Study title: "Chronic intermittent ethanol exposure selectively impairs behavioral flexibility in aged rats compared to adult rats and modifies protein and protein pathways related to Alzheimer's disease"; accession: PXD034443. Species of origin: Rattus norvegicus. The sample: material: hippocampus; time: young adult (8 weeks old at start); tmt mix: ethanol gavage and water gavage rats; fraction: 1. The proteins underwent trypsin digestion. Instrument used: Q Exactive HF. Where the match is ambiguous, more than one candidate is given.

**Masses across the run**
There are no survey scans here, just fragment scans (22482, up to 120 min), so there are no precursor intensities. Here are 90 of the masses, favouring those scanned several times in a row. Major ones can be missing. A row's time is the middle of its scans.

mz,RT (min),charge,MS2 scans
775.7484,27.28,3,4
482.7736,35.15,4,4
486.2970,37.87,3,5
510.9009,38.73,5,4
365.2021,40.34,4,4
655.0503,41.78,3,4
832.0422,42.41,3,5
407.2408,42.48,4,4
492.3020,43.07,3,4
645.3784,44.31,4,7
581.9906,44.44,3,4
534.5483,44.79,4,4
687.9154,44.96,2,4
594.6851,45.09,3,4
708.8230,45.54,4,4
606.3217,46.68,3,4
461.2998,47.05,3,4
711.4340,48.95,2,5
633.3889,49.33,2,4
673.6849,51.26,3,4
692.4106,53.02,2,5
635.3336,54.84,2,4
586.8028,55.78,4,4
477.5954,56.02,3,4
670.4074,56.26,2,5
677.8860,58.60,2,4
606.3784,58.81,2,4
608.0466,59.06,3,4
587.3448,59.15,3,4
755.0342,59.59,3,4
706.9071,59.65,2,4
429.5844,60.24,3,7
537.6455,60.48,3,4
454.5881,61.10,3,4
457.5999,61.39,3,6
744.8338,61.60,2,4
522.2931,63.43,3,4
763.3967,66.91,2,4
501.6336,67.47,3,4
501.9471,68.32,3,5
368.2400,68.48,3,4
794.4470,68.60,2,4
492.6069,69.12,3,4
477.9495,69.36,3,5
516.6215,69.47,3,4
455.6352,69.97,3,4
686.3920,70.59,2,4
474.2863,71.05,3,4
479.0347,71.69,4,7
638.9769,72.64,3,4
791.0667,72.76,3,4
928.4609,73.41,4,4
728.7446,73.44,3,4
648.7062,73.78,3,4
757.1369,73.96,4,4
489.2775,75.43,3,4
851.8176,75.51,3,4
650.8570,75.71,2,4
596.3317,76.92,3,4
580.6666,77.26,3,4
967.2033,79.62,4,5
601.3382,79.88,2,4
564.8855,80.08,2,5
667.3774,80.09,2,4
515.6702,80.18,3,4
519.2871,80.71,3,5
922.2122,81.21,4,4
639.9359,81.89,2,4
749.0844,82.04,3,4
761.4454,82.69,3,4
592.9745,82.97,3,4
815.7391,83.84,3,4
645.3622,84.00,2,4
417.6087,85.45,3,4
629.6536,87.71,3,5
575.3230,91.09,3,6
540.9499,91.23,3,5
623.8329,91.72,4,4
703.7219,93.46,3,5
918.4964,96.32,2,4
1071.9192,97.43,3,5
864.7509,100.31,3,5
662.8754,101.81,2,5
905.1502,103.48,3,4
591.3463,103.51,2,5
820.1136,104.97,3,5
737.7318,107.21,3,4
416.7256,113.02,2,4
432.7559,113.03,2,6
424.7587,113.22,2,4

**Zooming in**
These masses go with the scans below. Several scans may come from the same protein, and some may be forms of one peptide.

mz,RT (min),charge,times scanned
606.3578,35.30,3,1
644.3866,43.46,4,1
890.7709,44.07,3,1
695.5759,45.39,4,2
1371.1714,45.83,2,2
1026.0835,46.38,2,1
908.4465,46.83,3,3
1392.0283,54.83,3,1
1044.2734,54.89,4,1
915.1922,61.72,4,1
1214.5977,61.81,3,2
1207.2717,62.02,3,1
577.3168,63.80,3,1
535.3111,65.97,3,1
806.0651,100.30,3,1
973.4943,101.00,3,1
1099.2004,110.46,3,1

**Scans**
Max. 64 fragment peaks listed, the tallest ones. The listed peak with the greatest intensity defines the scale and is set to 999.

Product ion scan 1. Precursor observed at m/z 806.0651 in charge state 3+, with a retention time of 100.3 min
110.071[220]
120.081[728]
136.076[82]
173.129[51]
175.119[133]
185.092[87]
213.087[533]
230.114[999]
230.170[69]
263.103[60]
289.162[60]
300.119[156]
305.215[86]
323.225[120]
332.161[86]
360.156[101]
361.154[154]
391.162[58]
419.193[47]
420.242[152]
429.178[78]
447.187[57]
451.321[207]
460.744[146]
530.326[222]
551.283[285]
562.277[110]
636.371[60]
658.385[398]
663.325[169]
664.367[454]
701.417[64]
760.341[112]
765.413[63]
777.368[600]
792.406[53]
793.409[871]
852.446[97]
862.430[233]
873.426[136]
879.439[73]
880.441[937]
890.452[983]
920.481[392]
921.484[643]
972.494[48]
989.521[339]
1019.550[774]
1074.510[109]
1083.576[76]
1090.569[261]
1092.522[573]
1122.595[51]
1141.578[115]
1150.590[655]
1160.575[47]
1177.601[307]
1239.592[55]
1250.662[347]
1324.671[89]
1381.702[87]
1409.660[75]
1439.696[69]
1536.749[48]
Call: [TMTpro]-DMLESPDFSTVLNTC[Carbamidomethyl]LNR
Certainty: secure
Runners-up: none in contention
Protein: Peroxisomal biogenesis factor 3 (Pex3, Q9JJK4)
Peaks accounted for:
- 120.081: imm F
- 175.119: y1
- 185.092: internal SP
- 213.087: internal PD
- 263.103: internal DF
- 289.162: y2
- 300.119: internal SPD
- 305.215: cleaved tag
- 360.156: internal PDF
- 420.242: b1
- 447.187: internal SPDF
- 551.283: b2
- 562.277: y4
- 636.371: a3
- 663.325: y5
- 664.367: b3
- 760.341: y6-NH3
- 765.413: a4
- 777.368: y6
- 793.409: b4
- 852.446: a5
- 862.430: b5-H2O
- 873.426: y7-NH3
- 880.441: b5
- 890.452: y7
- 972.494: y8-NH3
- 989.521: y8
- 1074.510: b7-H2O
- 1090.569: y9
- 1092.522: b7
- 1160.575: y10-NH3
- 1177.601: y10
- 1239.592: b8
- 1324.671: y11
- 1409.660: b10-H2O
- 1439.696: y12
- 1536.749: y13

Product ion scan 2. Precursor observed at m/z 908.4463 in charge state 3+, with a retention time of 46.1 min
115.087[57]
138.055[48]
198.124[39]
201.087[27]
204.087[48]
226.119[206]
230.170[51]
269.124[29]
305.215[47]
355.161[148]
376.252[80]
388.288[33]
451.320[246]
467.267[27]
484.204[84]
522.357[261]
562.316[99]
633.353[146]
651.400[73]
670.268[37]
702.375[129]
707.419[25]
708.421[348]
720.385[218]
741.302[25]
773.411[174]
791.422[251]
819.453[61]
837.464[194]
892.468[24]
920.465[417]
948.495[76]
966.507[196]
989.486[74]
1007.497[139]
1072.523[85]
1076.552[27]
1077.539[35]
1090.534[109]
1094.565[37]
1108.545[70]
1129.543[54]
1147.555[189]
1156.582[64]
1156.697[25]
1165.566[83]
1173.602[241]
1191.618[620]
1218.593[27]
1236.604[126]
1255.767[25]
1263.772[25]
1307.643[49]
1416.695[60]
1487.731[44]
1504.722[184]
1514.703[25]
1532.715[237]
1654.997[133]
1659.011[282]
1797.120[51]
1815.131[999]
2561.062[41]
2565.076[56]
Call: [TMTpro]-AGEASAESTGAAD[Dehydrated]GAPQEEGEAK[TMTpro]
Certainty: probable
Runners-up: none in contention
Protein: Brain acid soluble protein 1 (Basp1, Q05175)
Peaks accounted for:
- 198.124: internal PQ-CO
- 201.087: internal EA
- 226.119: internal PQ
- 305.215: cleaved tag
- 355.161: internal PQE
- 376.252: b1
- 451.320: y1
- 484.204: internal PQEE
- 522.357: y2
- 562.316: b3
- 633.353: b4
- 651.400: y3
- 670.268: internal PQEEGE
- 702.375: b5-H2O
- 708.421: y4
- 720.385: b5
- 773.411: b6-H2O
- 791.422: b6
- 819.453: y5-H2O
- 837.464: y5
- 892.468: a7
- 920.465: b7
- 948.495: y6-H2O
- 966.507: y6
- 989.486: b8-H2O
- 1007.497: b8
- 1076.552: y7-H2O
- 1077.539: y7-NH3
- 1090.534: b9-H2O
- 1094.565: y7
- 1108.545: b9
- 1147.555: b10-H2O
- 1165.566: b10
- 1173.602: y8-H2O
- 1191.618: y8
- 1218.593: b11-H2O
- 1236.604: b11
- 1307.643: b12
- 1416.695: y11
- 1487.731: y12
- 1504.722: a15
- 1514.703: b15-H2O
- 1532.715: b15

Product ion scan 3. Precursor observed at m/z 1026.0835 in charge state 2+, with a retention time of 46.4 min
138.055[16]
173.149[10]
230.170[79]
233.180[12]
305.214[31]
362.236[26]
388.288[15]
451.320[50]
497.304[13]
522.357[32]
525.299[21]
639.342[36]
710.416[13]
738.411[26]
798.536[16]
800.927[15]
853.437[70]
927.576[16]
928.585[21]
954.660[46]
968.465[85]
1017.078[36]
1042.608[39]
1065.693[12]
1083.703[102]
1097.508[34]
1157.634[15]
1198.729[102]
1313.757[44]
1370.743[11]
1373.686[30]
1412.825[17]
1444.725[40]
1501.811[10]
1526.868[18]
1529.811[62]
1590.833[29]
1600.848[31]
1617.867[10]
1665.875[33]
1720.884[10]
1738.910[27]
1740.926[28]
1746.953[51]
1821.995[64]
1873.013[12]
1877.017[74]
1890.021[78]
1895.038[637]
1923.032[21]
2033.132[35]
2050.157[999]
Call: [TMTpro]-GYNVN[Deamidated]DEK[TMTpro]AK[TMTpro]
Certainty: secure
Runners-up: none in contention
Protein: Brain acid soluble protein 1 (Basp1, Q05175)
Peaks accounted for:
- 305.214: cleaved tag
- 362.236: b1
- 451.320: y1
- 497.304: a2
- 522.357: y2
- 525.299: b2
- 639.342: b3
- 710.416: a4
- 738.411: b4
- 800.927: b9++
- 853.437: b5
- 954.660: y3
- 968.465: b6
- 1017.078: prec-H2O++
- 1065.693: y4-H2O
- 1083.703: y4
- 1097.508: b7
- 1198.729: y5
- 1313.757: y6
- 1412.825: y7
- 1501.811: a8
- 1526.868: y8
- 1529.811: b8
- 1600.848: b9

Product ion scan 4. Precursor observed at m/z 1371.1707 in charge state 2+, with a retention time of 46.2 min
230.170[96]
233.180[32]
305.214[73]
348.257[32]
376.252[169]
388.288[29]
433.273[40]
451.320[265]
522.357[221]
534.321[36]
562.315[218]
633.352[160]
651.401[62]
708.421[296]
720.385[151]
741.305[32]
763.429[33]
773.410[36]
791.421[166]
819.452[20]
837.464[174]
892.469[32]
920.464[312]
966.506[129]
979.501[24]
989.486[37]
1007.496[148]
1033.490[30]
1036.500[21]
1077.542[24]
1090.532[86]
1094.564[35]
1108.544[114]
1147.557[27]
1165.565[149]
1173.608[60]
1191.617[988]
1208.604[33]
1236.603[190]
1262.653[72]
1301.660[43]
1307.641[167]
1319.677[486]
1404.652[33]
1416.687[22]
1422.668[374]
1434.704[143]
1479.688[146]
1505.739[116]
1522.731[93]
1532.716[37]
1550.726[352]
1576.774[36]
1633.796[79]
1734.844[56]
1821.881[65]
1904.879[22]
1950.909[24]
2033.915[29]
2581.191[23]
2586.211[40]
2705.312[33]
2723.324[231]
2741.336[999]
Compared with scan 2, the neutral mass is about 18.01 Da heavier. Recurring here: scan 2's y1, y2, y3, y4, y5, y6, y7 and y8. Moved by the same mass: that scan's b15 to 1550.726, y11 to 1434.704, y12 to 1505.739.
Call: [TMTpro]-AGEASAESTGAADGAPQEEGEAK[TMTpro]
Certainty: secure
Runners-up: none in contention
Protein: Brain acid soluble protein 1 (Basp1, Q05175)
Peaks accounted for:
- 305.214: cleaved tag
- 348.257: a1
- 376.252: b1
- 433.273: b2
- 451.320: y1
- 522.357: y2
- 534.321: a3
- 562.315: b3
- 633.352: b4
- 651.401: y3
- 708.421: y4
- 720.385: b5
- 763.429: a6
- 773.410: b6-H2O
- 791.421: b6
- 819.452: y5-H2O
- 837.464: y5
- 892.469: a7
- 920.464: b7
- 966.506: y6
- 979.501: a8
- 989.486: b8-H2O
- 1007.496: b8
- 1077.542: y7-NH3
- 1094.564: y7
- 1108.544: b9
- 1147.557: b10-H2O
- 1165.565: b10
- 1173.608: y8-H2O
- 1191.617: y8
- 1208.604: a11
- 1236.603: b11
- 1262.653: y9
- 1301.660: y10-H2O
- 1307.641: b12
- 1319.677: y10
- 1404.652: b13-H2O
- 1416.687: y11-H2O
- 1422.668: b13
- 1434.704: y11
- 1479.688: b14
- 1505.739: y12
- 1522.731: a15
- 1532.716: b15-H2O
- 1550.726: b15
- 1576.774: y13
- 1633.796: y14
- 1734.844: y15
- 1821.881: y16
- 1904.879: b18
- 1950.909: y17
- 2033.915: b19
- 2741.336: prec

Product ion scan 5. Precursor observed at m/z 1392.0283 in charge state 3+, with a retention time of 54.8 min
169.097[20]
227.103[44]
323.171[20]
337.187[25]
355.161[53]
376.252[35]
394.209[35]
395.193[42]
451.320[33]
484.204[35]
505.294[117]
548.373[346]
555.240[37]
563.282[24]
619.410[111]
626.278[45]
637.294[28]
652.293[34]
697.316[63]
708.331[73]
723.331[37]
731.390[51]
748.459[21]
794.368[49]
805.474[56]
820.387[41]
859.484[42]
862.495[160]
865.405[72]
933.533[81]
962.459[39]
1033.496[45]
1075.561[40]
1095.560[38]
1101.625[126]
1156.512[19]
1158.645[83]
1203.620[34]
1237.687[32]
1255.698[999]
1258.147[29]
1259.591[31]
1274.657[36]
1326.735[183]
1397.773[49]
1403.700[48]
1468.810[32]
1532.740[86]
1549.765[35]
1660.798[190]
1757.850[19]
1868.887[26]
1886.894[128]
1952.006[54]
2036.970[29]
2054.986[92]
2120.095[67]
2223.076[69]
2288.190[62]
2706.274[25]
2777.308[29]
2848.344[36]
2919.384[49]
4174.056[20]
Call: AEPEK[TMTpro]SEGAAEEQPEPAPAPEQEAAAPGPAAGGEAPK[TMTpro]
Certainty: secure
Runners-up: none in contention
Protein: Brain acid soluble protein 1 (Basp1, Q05175)
Peaks accounted for:
- 169.097: internal PA
- 227.103: internal EP
- 323.171: internal APGP
- 337.187: internal PAPA
- 355.161: internal EQP
- 394.209: internal PGPAA
- 395.193: internal PEPA
- 451.320: y1
- 484.204: internal EEQP
- 548.373: y2
- 555.240: internal PEQEA
- 563.282: internal PEPAPA
- 619.410: y3
- 626.278: internal PEQEAA
- 652.293: internal PAPEQE
- 748.459: y4
- 805.474: y5
- 859.484: b5
- 862.495: y6
- 933.533: y7
- 1075.561: b7
- 1101.625: y9
- 1158.645: y10
- 1203.620: b9
- 1237.687: y11-H2O
- 1255.698: y11
- 1274.657: b10
- 1326.735: y12
- 1397.773: y13
- 1403.700: b11
- 1468.810: y14
- 1532.740: b12
- 1660.798: b13
- 1757.850: b14
- 1868.887: b15-H2O
- 1886.894: b15
- 1952.006: y18
- 2036.970: b17-H2O
- 2054.986: b17
- 2120.095: y20
- 2223.076: b19
- 2288.190: y22
- 2706.274: b23
- 2777.308: b24
- 2848.344: b25
- 2919.384: b26
- 4174.056: prec

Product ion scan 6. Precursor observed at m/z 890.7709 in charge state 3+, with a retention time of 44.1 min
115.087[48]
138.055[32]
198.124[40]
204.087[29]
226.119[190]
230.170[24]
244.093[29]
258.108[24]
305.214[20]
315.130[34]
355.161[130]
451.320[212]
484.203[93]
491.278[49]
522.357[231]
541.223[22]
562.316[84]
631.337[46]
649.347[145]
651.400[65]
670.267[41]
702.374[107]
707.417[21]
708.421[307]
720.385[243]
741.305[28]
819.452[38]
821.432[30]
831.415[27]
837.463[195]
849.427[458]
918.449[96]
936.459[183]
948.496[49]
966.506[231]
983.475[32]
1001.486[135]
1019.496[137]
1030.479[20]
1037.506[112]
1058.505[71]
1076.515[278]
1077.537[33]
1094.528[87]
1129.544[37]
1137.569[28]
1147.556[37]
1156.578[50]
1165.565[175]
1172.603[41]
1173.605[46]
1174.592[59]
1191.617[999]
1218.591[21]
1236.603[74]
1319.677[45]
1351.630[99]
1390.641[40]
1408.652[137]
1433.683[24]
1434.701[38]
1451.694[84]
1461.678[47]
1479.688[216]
Compared with scan 4, this peptide measures about 71.04 Da lighter. The peaks in common include that scan's y2, y3, y4, y5, y6, y8, y10 and y11. Moved by the same mass: that scan's b3 to 491.278 (b2 here), b4 to 562.316 (b3 here), b5 to 649.347 (b4 here), b6 to 720.385 (b5 here), b7 to 849.427 (b6 here).
Call: [TMTpro]-GEASAESTGAADGAPQEEGEAK[TMTpro]
Certainty: secure
Runners-up: none in contention
Protein: Brain acid soluble protein 1 (Basp1, Q05175)
Peaks accounted for:
- 198.124: internal PQ-CO
- 226.119: internal PQ
- 244.093: internal ADG
- 258.108: internal QE
- 305.214: cleaved tag
- 315.130: internal GAAD
- 355.161: internal PQE
- 451.320: y1
- 484.203: internal PQEE
- 491.278: b2
- 522.357: y2
- 541.223: internal PQEEG
- 562.316: b3
- 631.337: b4-H2O
- 649.347: b4
- 651.400: y3
- 670.267: internal PQEEGE
- 702.374: b5-H2O
- 708.421: y4
- 720.385: b5
- 819.452: y5-H2O
- 821.432: a6
- 831.415: b6-H2O
- 837.463: y5
- 849.427: b6
- 918.449: b7-H2O
- 936.459: b7
- 948.496: y6-H2O
- 966.506: y6
- 1019.496: b8-H2O
- 1037.506: b8
- 1076.515: b9-H2O
- 1077.537: y7-NH3
- 1094.528: b9
- 1137.569: a10
- 1147.556: b10-H2O
- 1165.565: b10
- 1173.605: y8-H2O
- 1174.592: y8-NH3
- 1191.617: y8
- 1218.591: b11-H2O
- 1236.603: b11
- 1319.677: y10
- 1351.630: b12
- 1390.641: b13-H2O
- 1408.652: b13
- 1434.701: y11
- 1451.694: a14
- 1461.678: b14-H2O
- 1479.688: b14

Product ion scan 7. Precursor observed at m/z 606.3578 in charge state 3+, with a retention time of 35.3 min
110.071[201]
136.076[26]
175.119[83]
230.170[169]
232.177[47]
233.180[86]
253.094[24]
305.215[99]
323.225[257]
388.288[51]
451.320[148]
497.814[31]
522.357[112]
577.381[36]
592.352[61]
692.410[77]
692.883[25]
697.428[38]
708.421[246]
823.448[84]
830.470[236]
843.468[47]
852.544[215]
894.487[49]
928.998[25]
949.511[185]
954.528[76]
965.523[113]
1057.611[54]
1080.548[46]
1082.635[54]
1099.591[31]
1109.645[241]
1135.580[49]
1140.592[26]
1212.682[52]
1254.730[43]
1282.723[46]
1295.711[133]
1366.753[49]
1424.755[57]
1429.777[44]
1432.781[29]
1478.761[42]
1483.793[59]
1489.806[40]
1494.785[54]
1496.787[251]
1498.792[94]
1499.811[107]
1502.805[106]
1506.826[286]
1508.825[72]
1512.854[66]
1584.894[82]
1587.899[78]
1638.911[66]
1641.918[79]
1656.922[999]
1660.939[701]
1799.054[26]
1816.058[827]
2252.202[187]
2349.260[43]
Call: [TMTpro]-K[TMTpro]DAADGEAK[TMTpro]
Certainty: secure
Runners-up: none in contention
Protein: Brain acid soluble protein 1 (Basp1, Q05175)
Peaks accounted for:
- 305.215: cleaved tag
- 451.320: y1
- 497.814: b4++
- 522.357: y2
- 708.421: y4
- 823.448: y5
- 852.544: b2
- 894.487: y6
- 965.523: y7
- 1080.548: y8
- 1109.645: b5
- 1295.711: b7
- 1366.753: b8

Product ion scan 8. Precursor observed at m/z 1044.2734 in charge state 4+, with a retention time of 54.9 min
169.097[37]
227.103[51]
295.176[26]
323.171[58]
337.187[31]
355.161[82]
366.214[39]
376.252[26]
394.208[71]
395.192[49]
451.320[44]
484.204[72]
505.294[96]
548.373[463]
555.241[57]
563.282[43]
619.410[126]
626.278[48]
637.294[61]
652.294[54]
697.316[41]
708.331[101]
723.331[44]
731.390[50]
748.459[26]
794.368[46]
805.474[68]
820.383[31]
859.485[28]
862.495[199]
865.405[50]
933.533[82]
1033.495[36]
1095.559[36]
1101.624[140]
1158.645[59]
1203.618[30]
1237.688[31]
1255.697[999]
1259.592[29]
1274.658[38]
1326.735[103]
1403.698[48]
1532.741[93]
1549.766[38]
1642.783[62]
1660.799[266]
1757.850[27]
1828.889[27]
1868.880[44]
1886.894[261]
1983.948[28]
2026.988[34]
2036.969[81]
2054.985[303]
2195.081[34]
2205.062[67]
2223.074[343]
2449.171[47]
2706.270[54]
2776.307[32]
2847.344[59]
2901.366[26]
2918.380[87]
The same neutral mass as scan 5, in a different charge state and at about the same time. Shared peaks include that scan's y4, y5, y6, y7, y9, y10, y11 and y12.
Call: AEPEK[TMTpro]SEGAAEEQPEPAPAPEQEAAAPGPAAGGEAPK[TMTpro]
Certainty: secure
Runners-up: none in contention
Protein: Brain acid soluble protein 1 (Basp1, Q05175)
Peaks accounted for:
- 169.097: internal PA
- 227.103: internal EP
- 323.171: internal APGP
- 337.187: internal PAPA
- 355.161: internal EQP
- 366.214: y4-NH3++
- 394.208: internal PGPAA
- 395.192: internal PEPA
- 451.320: y1
- 484.204: internal EEQP
- 548.373: y2
- 555.241: internal PEQEA
- 563.282: internal PEPAPA
- 619.410: y3
- 626.278: internal PEQEAA
- 652.294: internal PAPEQE
- 748.459: y4
- 805.474: y5
- 859.485: b5
- 862.495: y6
- 933.533: y7
- 1101.624: y9
- 1158.645: y10
- 1203.618: b9
- 1237.688: y11-H2O
- 1255.697: y11
- 1274.658: b10
- 1326.735: y12
- 1403.698: b11
- 1532.741: b12
- 1642.783: b13-H2O
- 1660.799: b13
- 1757.850: b14
- 1868.880: b15-H2O
- 1886.894: b15
- 1983.948: b16
- 2026.988: a17
- 2036.969: b17-H2O
- 2054.985: b17
- 2195.081: a19
- 2205.062: b19-H2O
- 2223.074: b19
- 2449.171: b21
- 2706.270: b23
- 2901.366: b26-H2O

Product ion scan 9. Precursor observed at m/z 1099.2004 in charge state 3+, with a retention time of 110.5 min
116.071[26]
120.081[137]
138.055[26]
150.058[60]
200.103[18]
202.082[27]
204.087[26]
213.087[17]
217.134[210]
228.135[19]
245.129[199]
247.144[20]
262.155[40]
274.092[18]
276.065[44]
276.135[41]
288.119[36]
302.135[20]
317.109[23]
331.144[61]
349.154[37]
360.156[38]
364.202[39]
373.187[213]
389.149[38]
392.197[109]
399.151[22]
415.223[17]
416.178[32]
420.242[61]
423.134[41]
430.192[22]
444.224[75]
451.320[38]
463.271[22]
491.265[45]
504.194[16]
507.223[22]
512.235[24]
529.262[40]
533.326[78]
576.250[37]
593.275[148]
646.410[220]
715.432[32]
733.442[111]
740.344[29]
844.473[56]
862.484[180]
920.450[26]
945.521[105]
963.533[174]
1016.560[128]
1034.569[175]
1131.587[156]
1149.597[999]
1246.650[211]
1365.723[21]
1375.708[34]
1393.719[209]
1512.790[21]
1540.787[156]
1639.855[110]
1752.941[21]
Call: [TMTpro]-DLLSETADPFFVLNSDVIC[Carbamidomethyl]DFPFQAM
Certainty: secure
Runners-up: none in contention
Protein: Mannose-1-phosphate guanylyltransferase catalytic subunit beta (Gmppb, A6I329)
Peaks accounted for:
- 120.081: imm F
- 150.058: y1
- 200.103: internal QA
- 202.082: internal NS
- 213.087: internal DP
- 217.134: internal PF-CO
- 228.135: internal LN
- 245.129: internal PF
- 247.144: internal FV
- 276.065: internal C[Carbamidomethyl]D
- 276.135: internal FQ
- 288.119: internal TAD
- 302.135: internal ETA
- 317.109: internal NSD
- 331.144: y3-H2O
- 349.154: y3
- 360.156: internal DPF
- 373.187: internal PFQ
- 389.149: internal IC[Carbamidomethyl]D
- 392.197: internal PFF
- 416.178: internal NSDV
- 420.242: b1
- 423.134: internal C[Carbamidomethyl]DF
- 430.192: internal LNSD
- 444.224: internal PFQA
- 491.265: internal PFFV
- 507.223: internal DPFF
- 533.326: b2
- 576.250: y5-NH3
- 593.275: y5
- 646.410: b3
- 715.432: b4-H2O
- 733.442: b4
- 740.344: y6
- 844.473: b5-H2O
- 862.484: b5
- 945.521: b6-H2O
- 963.533: b6
- 1016.560: b7-H2O
- 1034.569: b7
- 1131.587: b8-H2O
- 1149.597: b8
- 1246.650: b9
- 1365.723: a10
- 1375.708: b10-H2O
- 1393.719: b10
- 1512.790: a11
- 1540.787: b11
- 1639.855: b12
- 1752.941: b13

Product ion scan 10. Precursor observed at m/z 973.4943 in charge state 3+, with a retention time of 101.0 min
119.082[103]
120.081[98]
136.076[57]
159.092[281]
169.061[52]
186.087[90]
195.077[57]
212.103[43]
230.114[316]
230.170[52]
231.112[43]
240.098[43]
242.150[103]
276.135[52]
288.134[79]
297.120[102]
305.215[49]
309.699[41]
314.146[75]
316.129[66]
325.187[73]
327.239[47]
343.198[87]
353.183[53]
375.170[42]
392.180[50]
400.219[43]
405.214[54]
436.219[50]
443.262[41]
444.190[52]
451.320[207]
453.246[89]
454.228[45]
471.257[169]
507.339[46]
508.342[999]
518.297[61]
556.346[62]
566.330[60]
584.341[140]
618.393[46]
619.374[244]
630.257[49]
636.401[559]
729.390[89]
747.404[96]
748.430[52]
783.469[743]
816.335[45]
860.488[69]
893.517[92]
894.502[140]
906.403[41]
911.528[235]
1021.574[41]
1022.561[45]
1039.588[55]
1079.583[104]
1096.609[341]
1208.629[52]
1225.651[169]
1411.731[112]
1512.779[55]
Call: TQLGAIYIDASC[Carbamidomethyl]LTWEGQQFQGK[TMTpro]
Certainty: secure
Runners-up: none in contention
Protein: Nuclear transport factor 2 (Nutf2, P61972)
Peaks accounted for:
- 120.081: imm F
- 136.076: imm Y
- 159.092: imm W
- 186.087: internal GQ
- 212.103: b2-H2O
- 230.114: b2
- 242.150: internal QL
- 276.135: internal QF
- 288.134: internal TW
- 305.215: cleaved tag
- 314.146: internal GQQ
- 316.129: internal WE
- 325.187: b3-H2O
- 343.198: b3
- 375.170: internal C[Carbamidomethyl]LT
- 392.180: internal YID
- 400.219: b4
- 405.214: internal GAIY
- 443.262: a5
- 451.320: y1
- 453.246: b5-H2O
- 454.228: b5-NH3
- 471.257: b5
- 508.342: y2
- 556.346: a6
- 566.330: b6-H2O
- 584.341: b6
- 618.393: y3-H2O
- 619.374: y3-NH3
- 636.401: y3
- 729.390: b7-H2O
- 747.404: b7
- 783.469: y4
- 860.488: b8
- 894.502: y5-NH3
- 911.528: y5
- 1022.561: y6-NH3
- 1039.588: y6
- 1079.583: y7-NH3
- 1096.609: y7
- 1208.629: y8-NH3
- 1225.651: y8
- 1411.731: y9
- 1512.779: y10

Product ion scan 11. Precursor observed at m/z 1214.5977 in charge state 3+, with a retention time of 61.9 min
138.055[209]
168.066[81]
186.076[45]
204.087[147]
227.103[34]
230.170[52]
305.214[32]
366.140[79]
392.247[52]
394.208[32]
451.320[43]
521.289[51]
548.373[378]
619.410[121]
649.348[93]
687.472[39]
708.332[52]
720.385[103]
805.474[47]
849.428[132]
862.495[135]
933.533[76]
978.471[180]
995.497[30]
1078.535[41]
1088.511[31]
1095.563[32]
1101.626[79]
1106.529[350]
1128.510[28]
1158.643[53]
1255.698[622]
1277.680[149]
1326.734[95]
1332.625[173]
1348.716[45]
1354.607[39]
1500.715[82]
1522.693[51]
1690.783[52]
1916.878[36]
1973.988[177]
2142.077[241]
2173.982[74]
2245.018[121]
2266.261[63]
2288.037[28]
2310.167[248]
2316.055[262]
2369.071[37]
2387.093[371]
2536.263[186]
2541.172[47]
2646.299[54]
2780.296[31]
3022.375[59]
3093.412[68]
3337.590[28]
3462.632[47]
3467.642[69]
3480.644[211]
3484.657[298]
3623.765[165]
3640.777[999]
Relative to scan 5, this peptide measures about 532.29 Da lighter. Recurring here: that scan's y3, y5, y6, y7, y9, y10, y11 and y12. Shifted by that mass: that scan's b23 to 2173.982 (b18 here), b24 to 2245.018 (b19 here), b25 to 2316.055 (b20 here), b26 to 2387.093 (b21 here).
Call: [TMTpro]-SEGAAEEQPEPAPAPEQEAAAPGPAAGGEAPK[TMTpro] plus a sodium ion in place of a proton (+21.982 Da), site not determined
Certainty: probable
Runners-up: none in contention
Protein: Brain acid soluble protein 1 (Basp1, Q05175)
Peaks accounted for:
- 227.103: internal PE
- 305.214: cleaved tag
- 392.247: b1
- 394.208: internal PGPAA
- 451.320: y1
- 521.289: b2
- 548.373: y2
- 619.410: y3
- 649.348: b4
- 720.385: b5
- 805.474: y5
- 849.428: b6
- 862.495: y6
- 933.533: y7
- 978.471: b7
- 1078.535: a8
- 1088.511: b8-H2O
- 1101.626: y9
- 1106.529: b8
- 1158.643: y10
- 1255.698: y11
- 1326.734: y12
- 1332.625: b10
- 1500.715: b12
- 1916.878: b16
- 1973.988: y18
- 2142.077: y20
- 2173.982: b18
- 2245.018: b19
- 2310.167: y22
- 2316.055: b20
- 2369.071: b21-H2O
- 2387.093: b21
- 2536.263: y24
- 2541.172: b23
- 2646.299: y25-H2O
- 2780.296: b26

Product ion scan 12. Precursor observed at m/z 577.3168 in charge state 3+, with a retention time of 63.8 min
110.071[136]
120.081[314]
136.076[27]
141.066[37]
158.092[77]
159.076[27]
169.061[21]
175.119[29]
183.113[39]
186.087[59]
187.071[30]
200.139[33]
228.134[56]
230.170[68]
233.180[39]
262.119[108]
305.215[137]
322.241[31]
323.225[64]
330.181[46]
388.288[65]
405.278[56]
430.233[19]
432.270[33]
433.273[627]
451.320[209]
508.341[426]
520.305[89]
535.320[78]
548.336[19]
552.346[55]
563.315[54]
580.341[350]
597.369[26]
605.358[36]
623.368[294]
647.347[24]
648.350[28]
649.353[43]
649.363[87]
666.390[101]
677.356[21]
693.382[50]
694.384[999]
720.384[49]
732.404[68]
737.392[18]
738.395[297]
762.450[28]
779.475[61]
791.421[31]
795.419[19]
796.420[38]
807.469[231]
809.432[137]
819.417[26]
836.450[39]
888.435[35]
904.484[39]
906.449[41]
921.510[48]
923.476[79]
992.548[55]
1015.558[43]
Call: [TMTpro]-QFNINADDGK[TMTpro]
Certainty: secure
Runners-up: none in contention
Protein: Cadherin-8 (Cdh8, O54800)
Peaks accounted for:
- 120.081: imm F
- 158.092: internal NA-CO
- 159.076: internal AD-CO
- 186.087: internal NA
- 187.071: internal AD
- 200.139: internal NI-CO
- 228.134: internal NI
- 262.119: internal FN
- 305.215: cleaved tag
- 405.278: a1
- 433.273: b1
- 451.320: y1
- 508.341: y2
- 552.346: a2
- 563.315: b2-NH3
- 580.341: b2
- 605.358: y3-H2O
- 623.368: y3
- 666.390: a3
- 677.356: b3-NH3
- 694.384: b3
- 720.384: y4-H2O
- 738.395: y4
- 779.475: a4
- 791.421: y5-H2O
- 807.469: b4
- 809.432: y5
- 904.484: b5-NH3
- 906.449: y6-NH3
- 921.510: b5
- 923.476: y6
- 992.548: b6

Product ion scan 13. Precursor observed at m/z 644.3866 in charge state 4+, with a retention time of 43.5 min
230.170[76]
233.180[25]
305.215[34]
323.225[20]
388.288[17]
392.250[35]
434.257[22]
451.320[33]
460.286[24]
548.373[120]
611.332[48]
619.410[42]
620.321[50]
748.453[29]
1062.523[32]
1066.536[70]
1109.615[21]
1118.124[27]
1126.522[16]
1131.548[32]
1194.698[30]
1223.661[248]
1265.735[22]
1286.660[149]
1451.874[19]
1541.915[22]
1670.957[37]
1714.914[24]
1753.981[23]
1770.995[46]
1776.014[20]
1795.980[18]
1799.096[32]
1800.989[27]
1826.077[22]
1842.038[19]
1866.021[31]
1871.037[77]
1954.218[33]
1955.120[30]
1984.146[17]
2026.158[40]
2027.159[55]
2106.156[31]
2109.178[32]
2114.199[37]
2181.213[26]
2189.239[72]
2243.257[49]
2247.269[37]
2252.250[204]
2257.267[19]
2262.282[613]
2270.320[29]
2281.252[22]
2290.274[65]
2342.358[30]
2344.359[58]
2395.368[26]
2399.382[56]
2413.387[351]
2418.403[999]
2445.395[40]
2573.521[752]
Call: [TMTpro]-EADK[TMTpro]AAAK[TMTpro]EEAPK[TMTpro]
Certainty: probable
Runners-up: none in contention
Protein: Brain acid soluble protein 1 (Basp1, Q05175)
Peaks accounted for:
- 305.215: cleaved tag
- 434.257: b1
- 451.320: y1
- 548.373: y2
- 619.410: y3
- 620.321: b3
- 748.453: y4
- 1194.698: b6
- 1265.735: b7
- 1451.874: y8
- 2027.159: b11

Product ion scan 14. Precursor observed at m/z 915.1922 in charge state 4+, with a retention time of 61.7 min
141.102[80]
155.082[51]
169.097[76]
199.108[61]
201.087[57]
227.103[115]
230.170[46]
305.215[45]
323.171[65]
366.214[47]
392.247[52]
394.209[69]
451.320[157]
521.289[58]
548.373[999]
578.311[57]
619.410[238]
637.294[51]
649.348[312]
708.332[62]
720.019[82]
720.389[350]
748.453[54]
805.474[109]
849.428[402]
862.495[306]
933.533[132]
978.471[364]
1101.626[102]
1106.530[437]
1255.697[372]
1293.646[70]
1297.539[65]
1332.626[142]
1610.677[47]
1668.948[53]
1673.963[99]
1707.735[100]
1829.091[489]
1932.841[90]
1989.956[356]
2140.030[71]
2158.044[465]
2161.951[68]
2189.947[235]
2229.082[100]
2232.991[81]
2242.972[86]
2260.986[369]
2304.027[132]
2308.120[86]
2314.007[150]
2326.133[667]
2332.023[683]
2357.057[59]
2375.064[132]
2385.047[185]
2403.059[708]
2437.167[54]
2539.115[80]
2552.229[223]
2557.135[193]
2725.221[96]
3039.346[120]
Against scan 11, this peptide measures about 15.97 Da heavier. Shared peaks include scan 11's y1, y2, y3, y5, y6, y7, y9 and y11. Shifted by that mass: that scan's b16 to 1932.841, b18 to 2189.947, b19 to 2260.986, b20 to 2332.023, b21 to 2403.059.
Call: [TMTpro]-SEGAAEEQPEPAPAPEQEAAAPGPAAGGEAPK[TMTpro] plus a calcium ion in place of two protons (+37.947 Da), site not determined
Certainty: probable
Runners-up: none in contention
Protein: Brain acid soluble protein 1 (Basp1, Q05175)
Peaks accounted for:
- 141.102: internal PA-CO
- 155.082: internal PG
- 169.097: internal PA
- 199.108: internal PE-CO
- 201.087: internal AE
- 227.103: internal PE
- 305.215: cleaved tag
- 323.171: internal APGP
- 366.214: y4-NH3++
- 392.247: b1
- 394.209: internal PGPAA
- 451.320: y1
- 521.289: b2
- 548.373: y2
- 578.311: b3
- 619.410: y3
- 649.348: b4
- 720.389: b5
- 748.453: y4
- 805.474: y5
- 849.428: b6
- 862.495: y6
- 933.533: y7
- 978.471: b7
- 1101.626: y9
- 1106.530: b8
- 1255.697: y11
- 1332.626: b10
- 1932.841: b16
- 1989.956: y18
- 2140.030: y20-H2O
- 2158.044: y20
- 2161.951: a18
- 2189.947: b18
- 2229.082: y21
- 2232.991: a19
- 2242.972: b19-H2O
- 2260.986: b19
- 2304.027: a20
- 2308.120: y22-H2O
- 2314.007: b20-H2O
- 2326.133: y22
- 2332.023: b20
- 2375.064: a21
- 2385.047: b21-H2O
- 2403.059: b21
- 2437.167: y23-H2O
- 2539.115: b23-H2O
- 2552.229: y24
- 2557.135: b23
- 2725.221: b25
- 3039.346: b29

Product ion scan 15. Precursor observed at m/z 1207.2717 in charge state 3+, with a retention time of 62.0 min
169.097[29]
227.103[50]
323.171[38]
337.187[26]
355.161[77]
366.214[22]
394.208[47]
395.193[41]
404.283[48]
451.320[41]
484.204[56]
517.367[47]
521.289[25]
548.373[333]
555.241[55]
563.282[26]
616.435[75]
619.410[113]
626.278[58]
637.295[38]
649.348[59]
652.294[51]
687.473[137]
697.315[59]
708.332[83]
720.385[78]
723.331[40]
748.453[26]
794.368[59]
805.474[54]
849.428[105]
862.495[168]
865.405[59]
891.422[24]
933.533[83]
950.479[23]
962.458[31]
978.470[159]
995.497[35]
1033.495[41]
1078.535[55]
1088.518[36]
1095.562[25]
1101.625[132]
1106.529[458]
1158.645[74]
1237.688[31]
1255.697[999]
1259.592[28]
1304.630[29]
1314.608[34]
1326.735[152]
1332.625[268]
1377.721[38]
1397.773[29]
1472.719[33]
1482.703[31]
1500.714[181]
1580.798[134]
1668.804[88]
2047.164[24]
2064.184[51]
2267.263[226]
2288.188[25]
Relative to scan 11, this peptide measures about 21.98 Da lighter. The peaks in common include that scan's y3, y5, y6, y7, y9, y10, y11 and y12. Moved by the same mass: scan 11's y22 to 2288.188.
Call: [TMTpro]-SEGAAEEQPEPAPAPEQEAAAPGPAAGGEAPK[TMTpro]
Certainty: secure
Runners-up: none in contention
Protein: Brain acid soluble protein 1 (Basp1, Q05175)
Peaks accounted for:
- 169.097: internal PA
- 227.103: internal PE
- 323.171: internal APGP
- 337.187: internal PAPA
- 355.161: internal EQP
- 366.214: y4-NH3++
- 394.208: internal PGPAA
- 395.193: internal PEPA
- 451.320: y1
- 484.204: internal EEQP
- 521.289: b2
- 548.373: y2
- 555.241: internal PEQEA
- 563.282: internal PEPAPA
- 619.410: y3
- 626.278: internal PEQEAA
- 649.348: b4
- 652.294: internal PAPEQE
- 720.385: b5
- 748.453: y4
- 805.474: y5
- 849.428: b6
- 862.495: y6
- 933.533: y7
- 950.479: a7
- 978.470: b7
- 1078.535: a8
- 1088.518: b8-H2O
- 1101.625: y9
- 1106.529: b8
- 1158.645: y10
- 1237.688: y11-H2O
- 1255.697: y11
- 1304.630: a10
- 1314.608: b10-H2O
- 1326.735: y12
- 1332.625: b10
- 1397.773: y13
- 1472.719: a12
- 1482.703: b12-H2O
- 1500.714: b12
- 1668.804: b14
- 2288.188: y22

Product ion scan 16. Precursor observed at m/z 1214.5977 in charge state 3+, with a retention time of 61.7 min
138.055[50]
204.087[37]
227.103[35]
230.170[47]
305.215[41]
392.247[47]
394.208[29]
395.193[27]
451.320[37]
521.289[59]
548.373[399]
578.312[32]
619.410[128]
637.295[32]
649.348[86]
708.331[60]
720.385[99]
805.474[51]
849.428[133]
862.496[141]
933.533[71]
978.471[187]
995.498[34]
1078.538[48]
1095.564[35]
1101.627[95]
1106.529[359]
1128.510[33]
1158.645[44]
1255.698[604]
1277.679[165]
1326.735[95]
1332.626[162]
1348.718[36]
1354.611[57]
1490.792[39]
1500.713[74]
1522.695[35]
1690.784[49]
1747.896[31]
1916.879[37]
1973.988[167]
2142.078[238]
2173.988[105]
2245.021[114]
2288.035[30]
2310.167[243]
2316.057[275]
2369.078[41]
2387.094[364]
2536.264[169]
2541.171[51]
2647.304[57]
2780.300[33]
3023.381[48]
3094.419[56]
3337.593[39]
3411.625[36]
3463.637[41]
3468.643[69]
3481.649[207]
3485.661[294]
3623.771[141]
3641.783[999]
The same precursor as scan 11 and at about the same time. A modification may sit on another residue here, which would move the fragments between the two sites. Shared peaks include scan 11's y9, y10, y11, y12, y18, y20, y22 and y24.
Call: [TMTpro]-SEGAAEEQPEPAPAPEQEAAAPGPAAGGEAPK[TMTpro] + a sodium ion in place of a proton (+21.982 Da) (site open)
Certainty: probable
Runners-up: none in contention
Protein: Brain acid soluble protein 1 (Basp1, Q05175)
Peaks accounted for:
- 227.103: internal PE
- 305.215: cleaved tag
- 392.247: b1
- 394.208: internal PGPAA
- 395.193: internal PEPA
- 451.320: y1
- 521.289: b2
- 548.373: y2
- 578.312: b3
- 619.410: y3
- 649.348: b4
- 720.385: b5
- 805.474: y5
- 849.428: b6
- 862.496: y6
- 933.533: y7
- 978.471: b7
- 1078.538: a8
- 1101.627: y9
- 1106.529: b8
- 1158.645: y10
- 1255.698: y11
- 1326.735: y12
- 1332.626: b10
- 1500.713: b12
- 1747.896: y16
- 1973.988: y18
- 2142.078: y20
- 2173.988: b18
- 2245.021: b19
- 2310.167: y22
- 2316.057: b20
- 2369.078: b21-H2O
- 2387.094: b21
- 2536.264: y24
- 2541.171: b23
- 2647.304: y25-NH3
- 2780.300: b26
- 3023.381: b29
- 3094.419: b30
- 3641.783: prec

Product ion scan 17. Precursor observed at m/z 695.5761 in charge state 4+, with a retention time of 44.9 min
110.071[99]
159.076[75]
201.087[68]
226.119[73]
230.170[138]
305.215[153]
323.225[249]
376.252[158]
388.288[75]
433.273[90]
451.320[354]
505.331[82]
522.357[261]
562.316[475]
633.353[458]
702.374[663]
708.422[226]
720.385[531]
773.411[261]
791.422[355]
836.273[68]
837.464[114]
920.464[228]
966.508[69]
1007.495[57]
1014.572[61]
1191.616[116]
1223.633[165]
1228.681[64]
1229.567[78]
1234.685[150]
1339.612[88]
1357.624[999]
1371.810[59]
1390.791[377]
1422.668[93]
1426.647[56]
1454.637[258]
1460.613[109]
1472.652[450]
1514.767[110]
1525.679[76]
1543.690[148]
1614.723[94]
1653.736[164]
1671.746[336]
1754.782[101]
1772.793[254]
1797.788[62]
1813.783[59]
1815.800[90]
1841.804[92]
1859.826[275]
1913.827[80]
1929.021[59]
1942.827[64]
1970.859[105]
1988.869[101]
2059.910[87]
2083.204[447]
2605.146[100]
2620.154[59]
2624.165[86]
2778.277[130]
Against scan 4, this peptide measures about 37.95 Da heavier. Recurring here: that scan's b7, b8, y1, y2, y4, y5, y6 and y8. Shifted by that mass: scan 4's b13 to 1460.613, b18 to 1942.827, y11 to 1472.652, y12 to 1543.690, y13 to 1614.723.
Call: [TMTpro]-AGEASAESTGAADGAPQEEGEAK[TMTpro] with a calcium ion in place of two protons (+37.947 Da); the site is not settled
Certainty: probable
Runners-up: none in contention
Protein: Brain acid soluble protein 1 (Basp1, Q05175)
Peaks accounted for:
- 159.076: internal AS
- 201.087: internal EA
- 226.119: internal PQ
- 305.215: cleaved tag
- 376.252: b1
- 433.273: b2
- 451.320: y1
- 505.331: y2-NH3
- 522.357: y2
- 562.316: b3
- 633.353: b4
- 702.374: b5-H2O
- 708.422: y4
- 720.385: b5
- 773.411: b6-H2O
- 791.422: b6
- 837.464: y5
- 920.464: b7
- 966.508: y6
- 1007.495: b8
- 1191.616: y8
- 1454.637: y11-H2O
- 1460.613: b13
- 1472.652: y11
- 1525.679: y12-H2O
- 1543.690: y12
- 1614.723: y13
- 1653.736: y14-H2O
- 1671.746: y14
- 1754.782: y15-H2O
- 1772.793: y15
- 1813.783: b17
- 1841.804: y16-H2O
- 1859.826: y16
- 1942.827: b18
- 1970.859: y17-H2O
- 1988.869: y17
- 2059.910: y18

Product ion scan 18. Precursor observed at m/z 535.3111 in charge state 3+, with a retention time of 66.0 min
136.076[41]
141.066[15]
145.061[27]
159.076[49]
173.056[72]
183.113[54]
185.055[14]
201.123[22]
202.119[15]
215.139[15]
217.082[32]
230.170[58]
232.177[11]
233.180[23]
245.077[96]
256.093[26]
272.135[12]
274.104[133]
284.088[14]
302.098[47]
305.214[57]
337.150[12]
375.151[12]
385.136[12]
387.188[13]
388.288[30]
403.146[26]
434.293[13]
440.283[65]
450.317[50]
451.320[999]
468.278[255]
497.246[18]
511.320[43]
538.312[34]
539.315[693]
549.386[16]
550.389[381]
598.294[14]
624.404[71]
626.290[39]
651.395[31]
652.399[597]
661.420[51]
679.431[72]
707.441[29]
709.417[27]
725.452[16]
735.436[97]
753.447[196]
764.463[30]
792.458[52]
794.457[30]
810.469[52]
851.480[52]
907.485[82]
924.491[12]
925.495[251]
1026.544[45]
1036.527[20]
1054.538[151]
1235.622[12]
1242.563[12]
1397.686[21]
Call: [TMTpro]-YALTGDEVK[TMTpro]
Certainty: secure
Runners-up: none in contention
Protein: Small ribosomal subunit protein eS4 (Rps4x, P62703)
Peaks accounted for:
- 136.076: imm Y
- 141.066: internal TG-H2O
- 145.061: internal GD-CO
- 159.076: internal TG
- 173.056: internal GD
- 215.139: internal LT
- 217.082: internal DE-CO
- 245.077: internal DE
- 256.093: internal TGD-H2O
- 274.104: internal TGD
- 284.088: internal GDE-H2O
- 302.098: internal GDE
- 305.214: cleaved tag
- 387.188: internal LTGD
- 403.146: internal TGDE
- 434.293: y1-NH3
- 440.283: a1
- 451.320: y1
- 468.278: b1
- 511.320: a2
- 539.315: b2
- 550.389: y2
- 624.404: a3
- 652.399: b3
- 661.420: y3-H2O
- 679.431: y3
- 725.452: a4
- 735.436: b4-H2O
- 753.447: b4
- 792.458: b5-H2O
- 794.457: y4
- 810.469: b5
- 851.480: y5
- 907.485: b6-H2O
- 925.495: b6
- 1026.544: a7
- 1036.527: b7-H2O
- 1054.538: b7

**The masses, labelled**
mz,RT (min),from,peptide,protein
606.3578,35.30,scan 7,[TMTpro]-K[TMTpro]DAADGEAK[TMTpro],Basp1
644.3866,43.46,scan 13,[TMTpro]-EADK[TMTpro]AAAK[TMTpro]EEAPK[TMTpro],Basp1
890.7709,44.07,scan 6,[TMTpro]-GEASAESTGAADGAPQEEGEAK[TMTpro],Basp1
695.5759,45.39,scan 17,[TMTpro]-AGEASAESTGAADGAPQEEGEAK[TMTpro] + a calcium ion in place of two protons (+37.947 Da) (site open),Basp1
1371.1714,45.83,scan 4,[TMTpro]-AGEASAESTGAADGAPQEEGEAK[TMTpro],Basp1
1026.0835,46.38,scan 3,[TMTpro]-GYNVN[Deamidated]DEK[TMTpro]AK[TMTpro],Basp1
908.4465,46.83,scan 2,[TMTpro]-AGEASAESTGAAD[Dehydrated]GAPQEEGEAK[TMTpro],Basp1
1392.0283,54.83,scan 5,AEPEK[TMTpro]SEGAAEEQPEPAPAPEQEAAAPGPAAGGEAPK[TMTpro],Basp1
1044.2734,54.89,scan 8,AEPEK[TMTpro]SEGAAEEQPEPAPAPEQEAAAPGPAAGGEAPK[TMTpro],Basp1
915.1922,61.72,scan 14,[TMTpro]-SEGAAEEQPEPAPAPEQEAAAPGPAAGGEAPK[TMTpro] with a calcium ion in place of two protons (+37.947 Da); the site is not settled,Basp1
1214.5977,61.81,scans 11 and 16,"[TMTpro]-SEGAAEEQPEPAPAPEQEAAAPGPAAGGEAPK[TMTpro] plus a sodium ion in place of a proton (+21.982 Da), site not determined",Basp1
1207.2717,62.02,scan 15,[TMTpro]-SEGAAEEQPEPAPAPEQEAAAPGPAAGGEAPK[TMTpro],Basp1
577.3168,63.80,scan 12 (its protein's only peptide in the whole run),[TMTpro]-QFNINADDGK[TMTpro],Cdh8 (rests on one peptide)
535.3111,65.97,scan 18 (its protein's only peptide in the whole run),[TMTpro]-YALTGDEVK[TMTpro],Rps4x (rests on one peptide)
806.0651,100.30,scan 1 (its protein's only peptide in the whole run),[TMTpro]-DMLESPDFSTVLNTC[Carbamidomethyl]LNR,Pex3 (rests on one peptide)
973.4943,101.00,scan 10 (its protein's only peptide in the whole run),TQLGAIYIDASC[Carbamidomethyl]LTWEGQQFQGK[TMTpro],Nutf2 (rests on one peptide)
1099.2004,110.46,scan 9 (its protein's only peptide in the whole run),[TMTpro]-DLLSETADPFFVLNSDVIC[Carbamidomethyl]DFPFQAM,Gmppb (rests on one peptide)

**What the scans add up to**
- Scans 2, 3, 4, 5, 6, 7, 8, 11, 13, 14, 15, 16 and 17: 7 peptides of Brain acid soluble protein 1 (Basp1, Q05175). These scans cover residues 11-20, 60-68 and 73-145 of its 220 residues.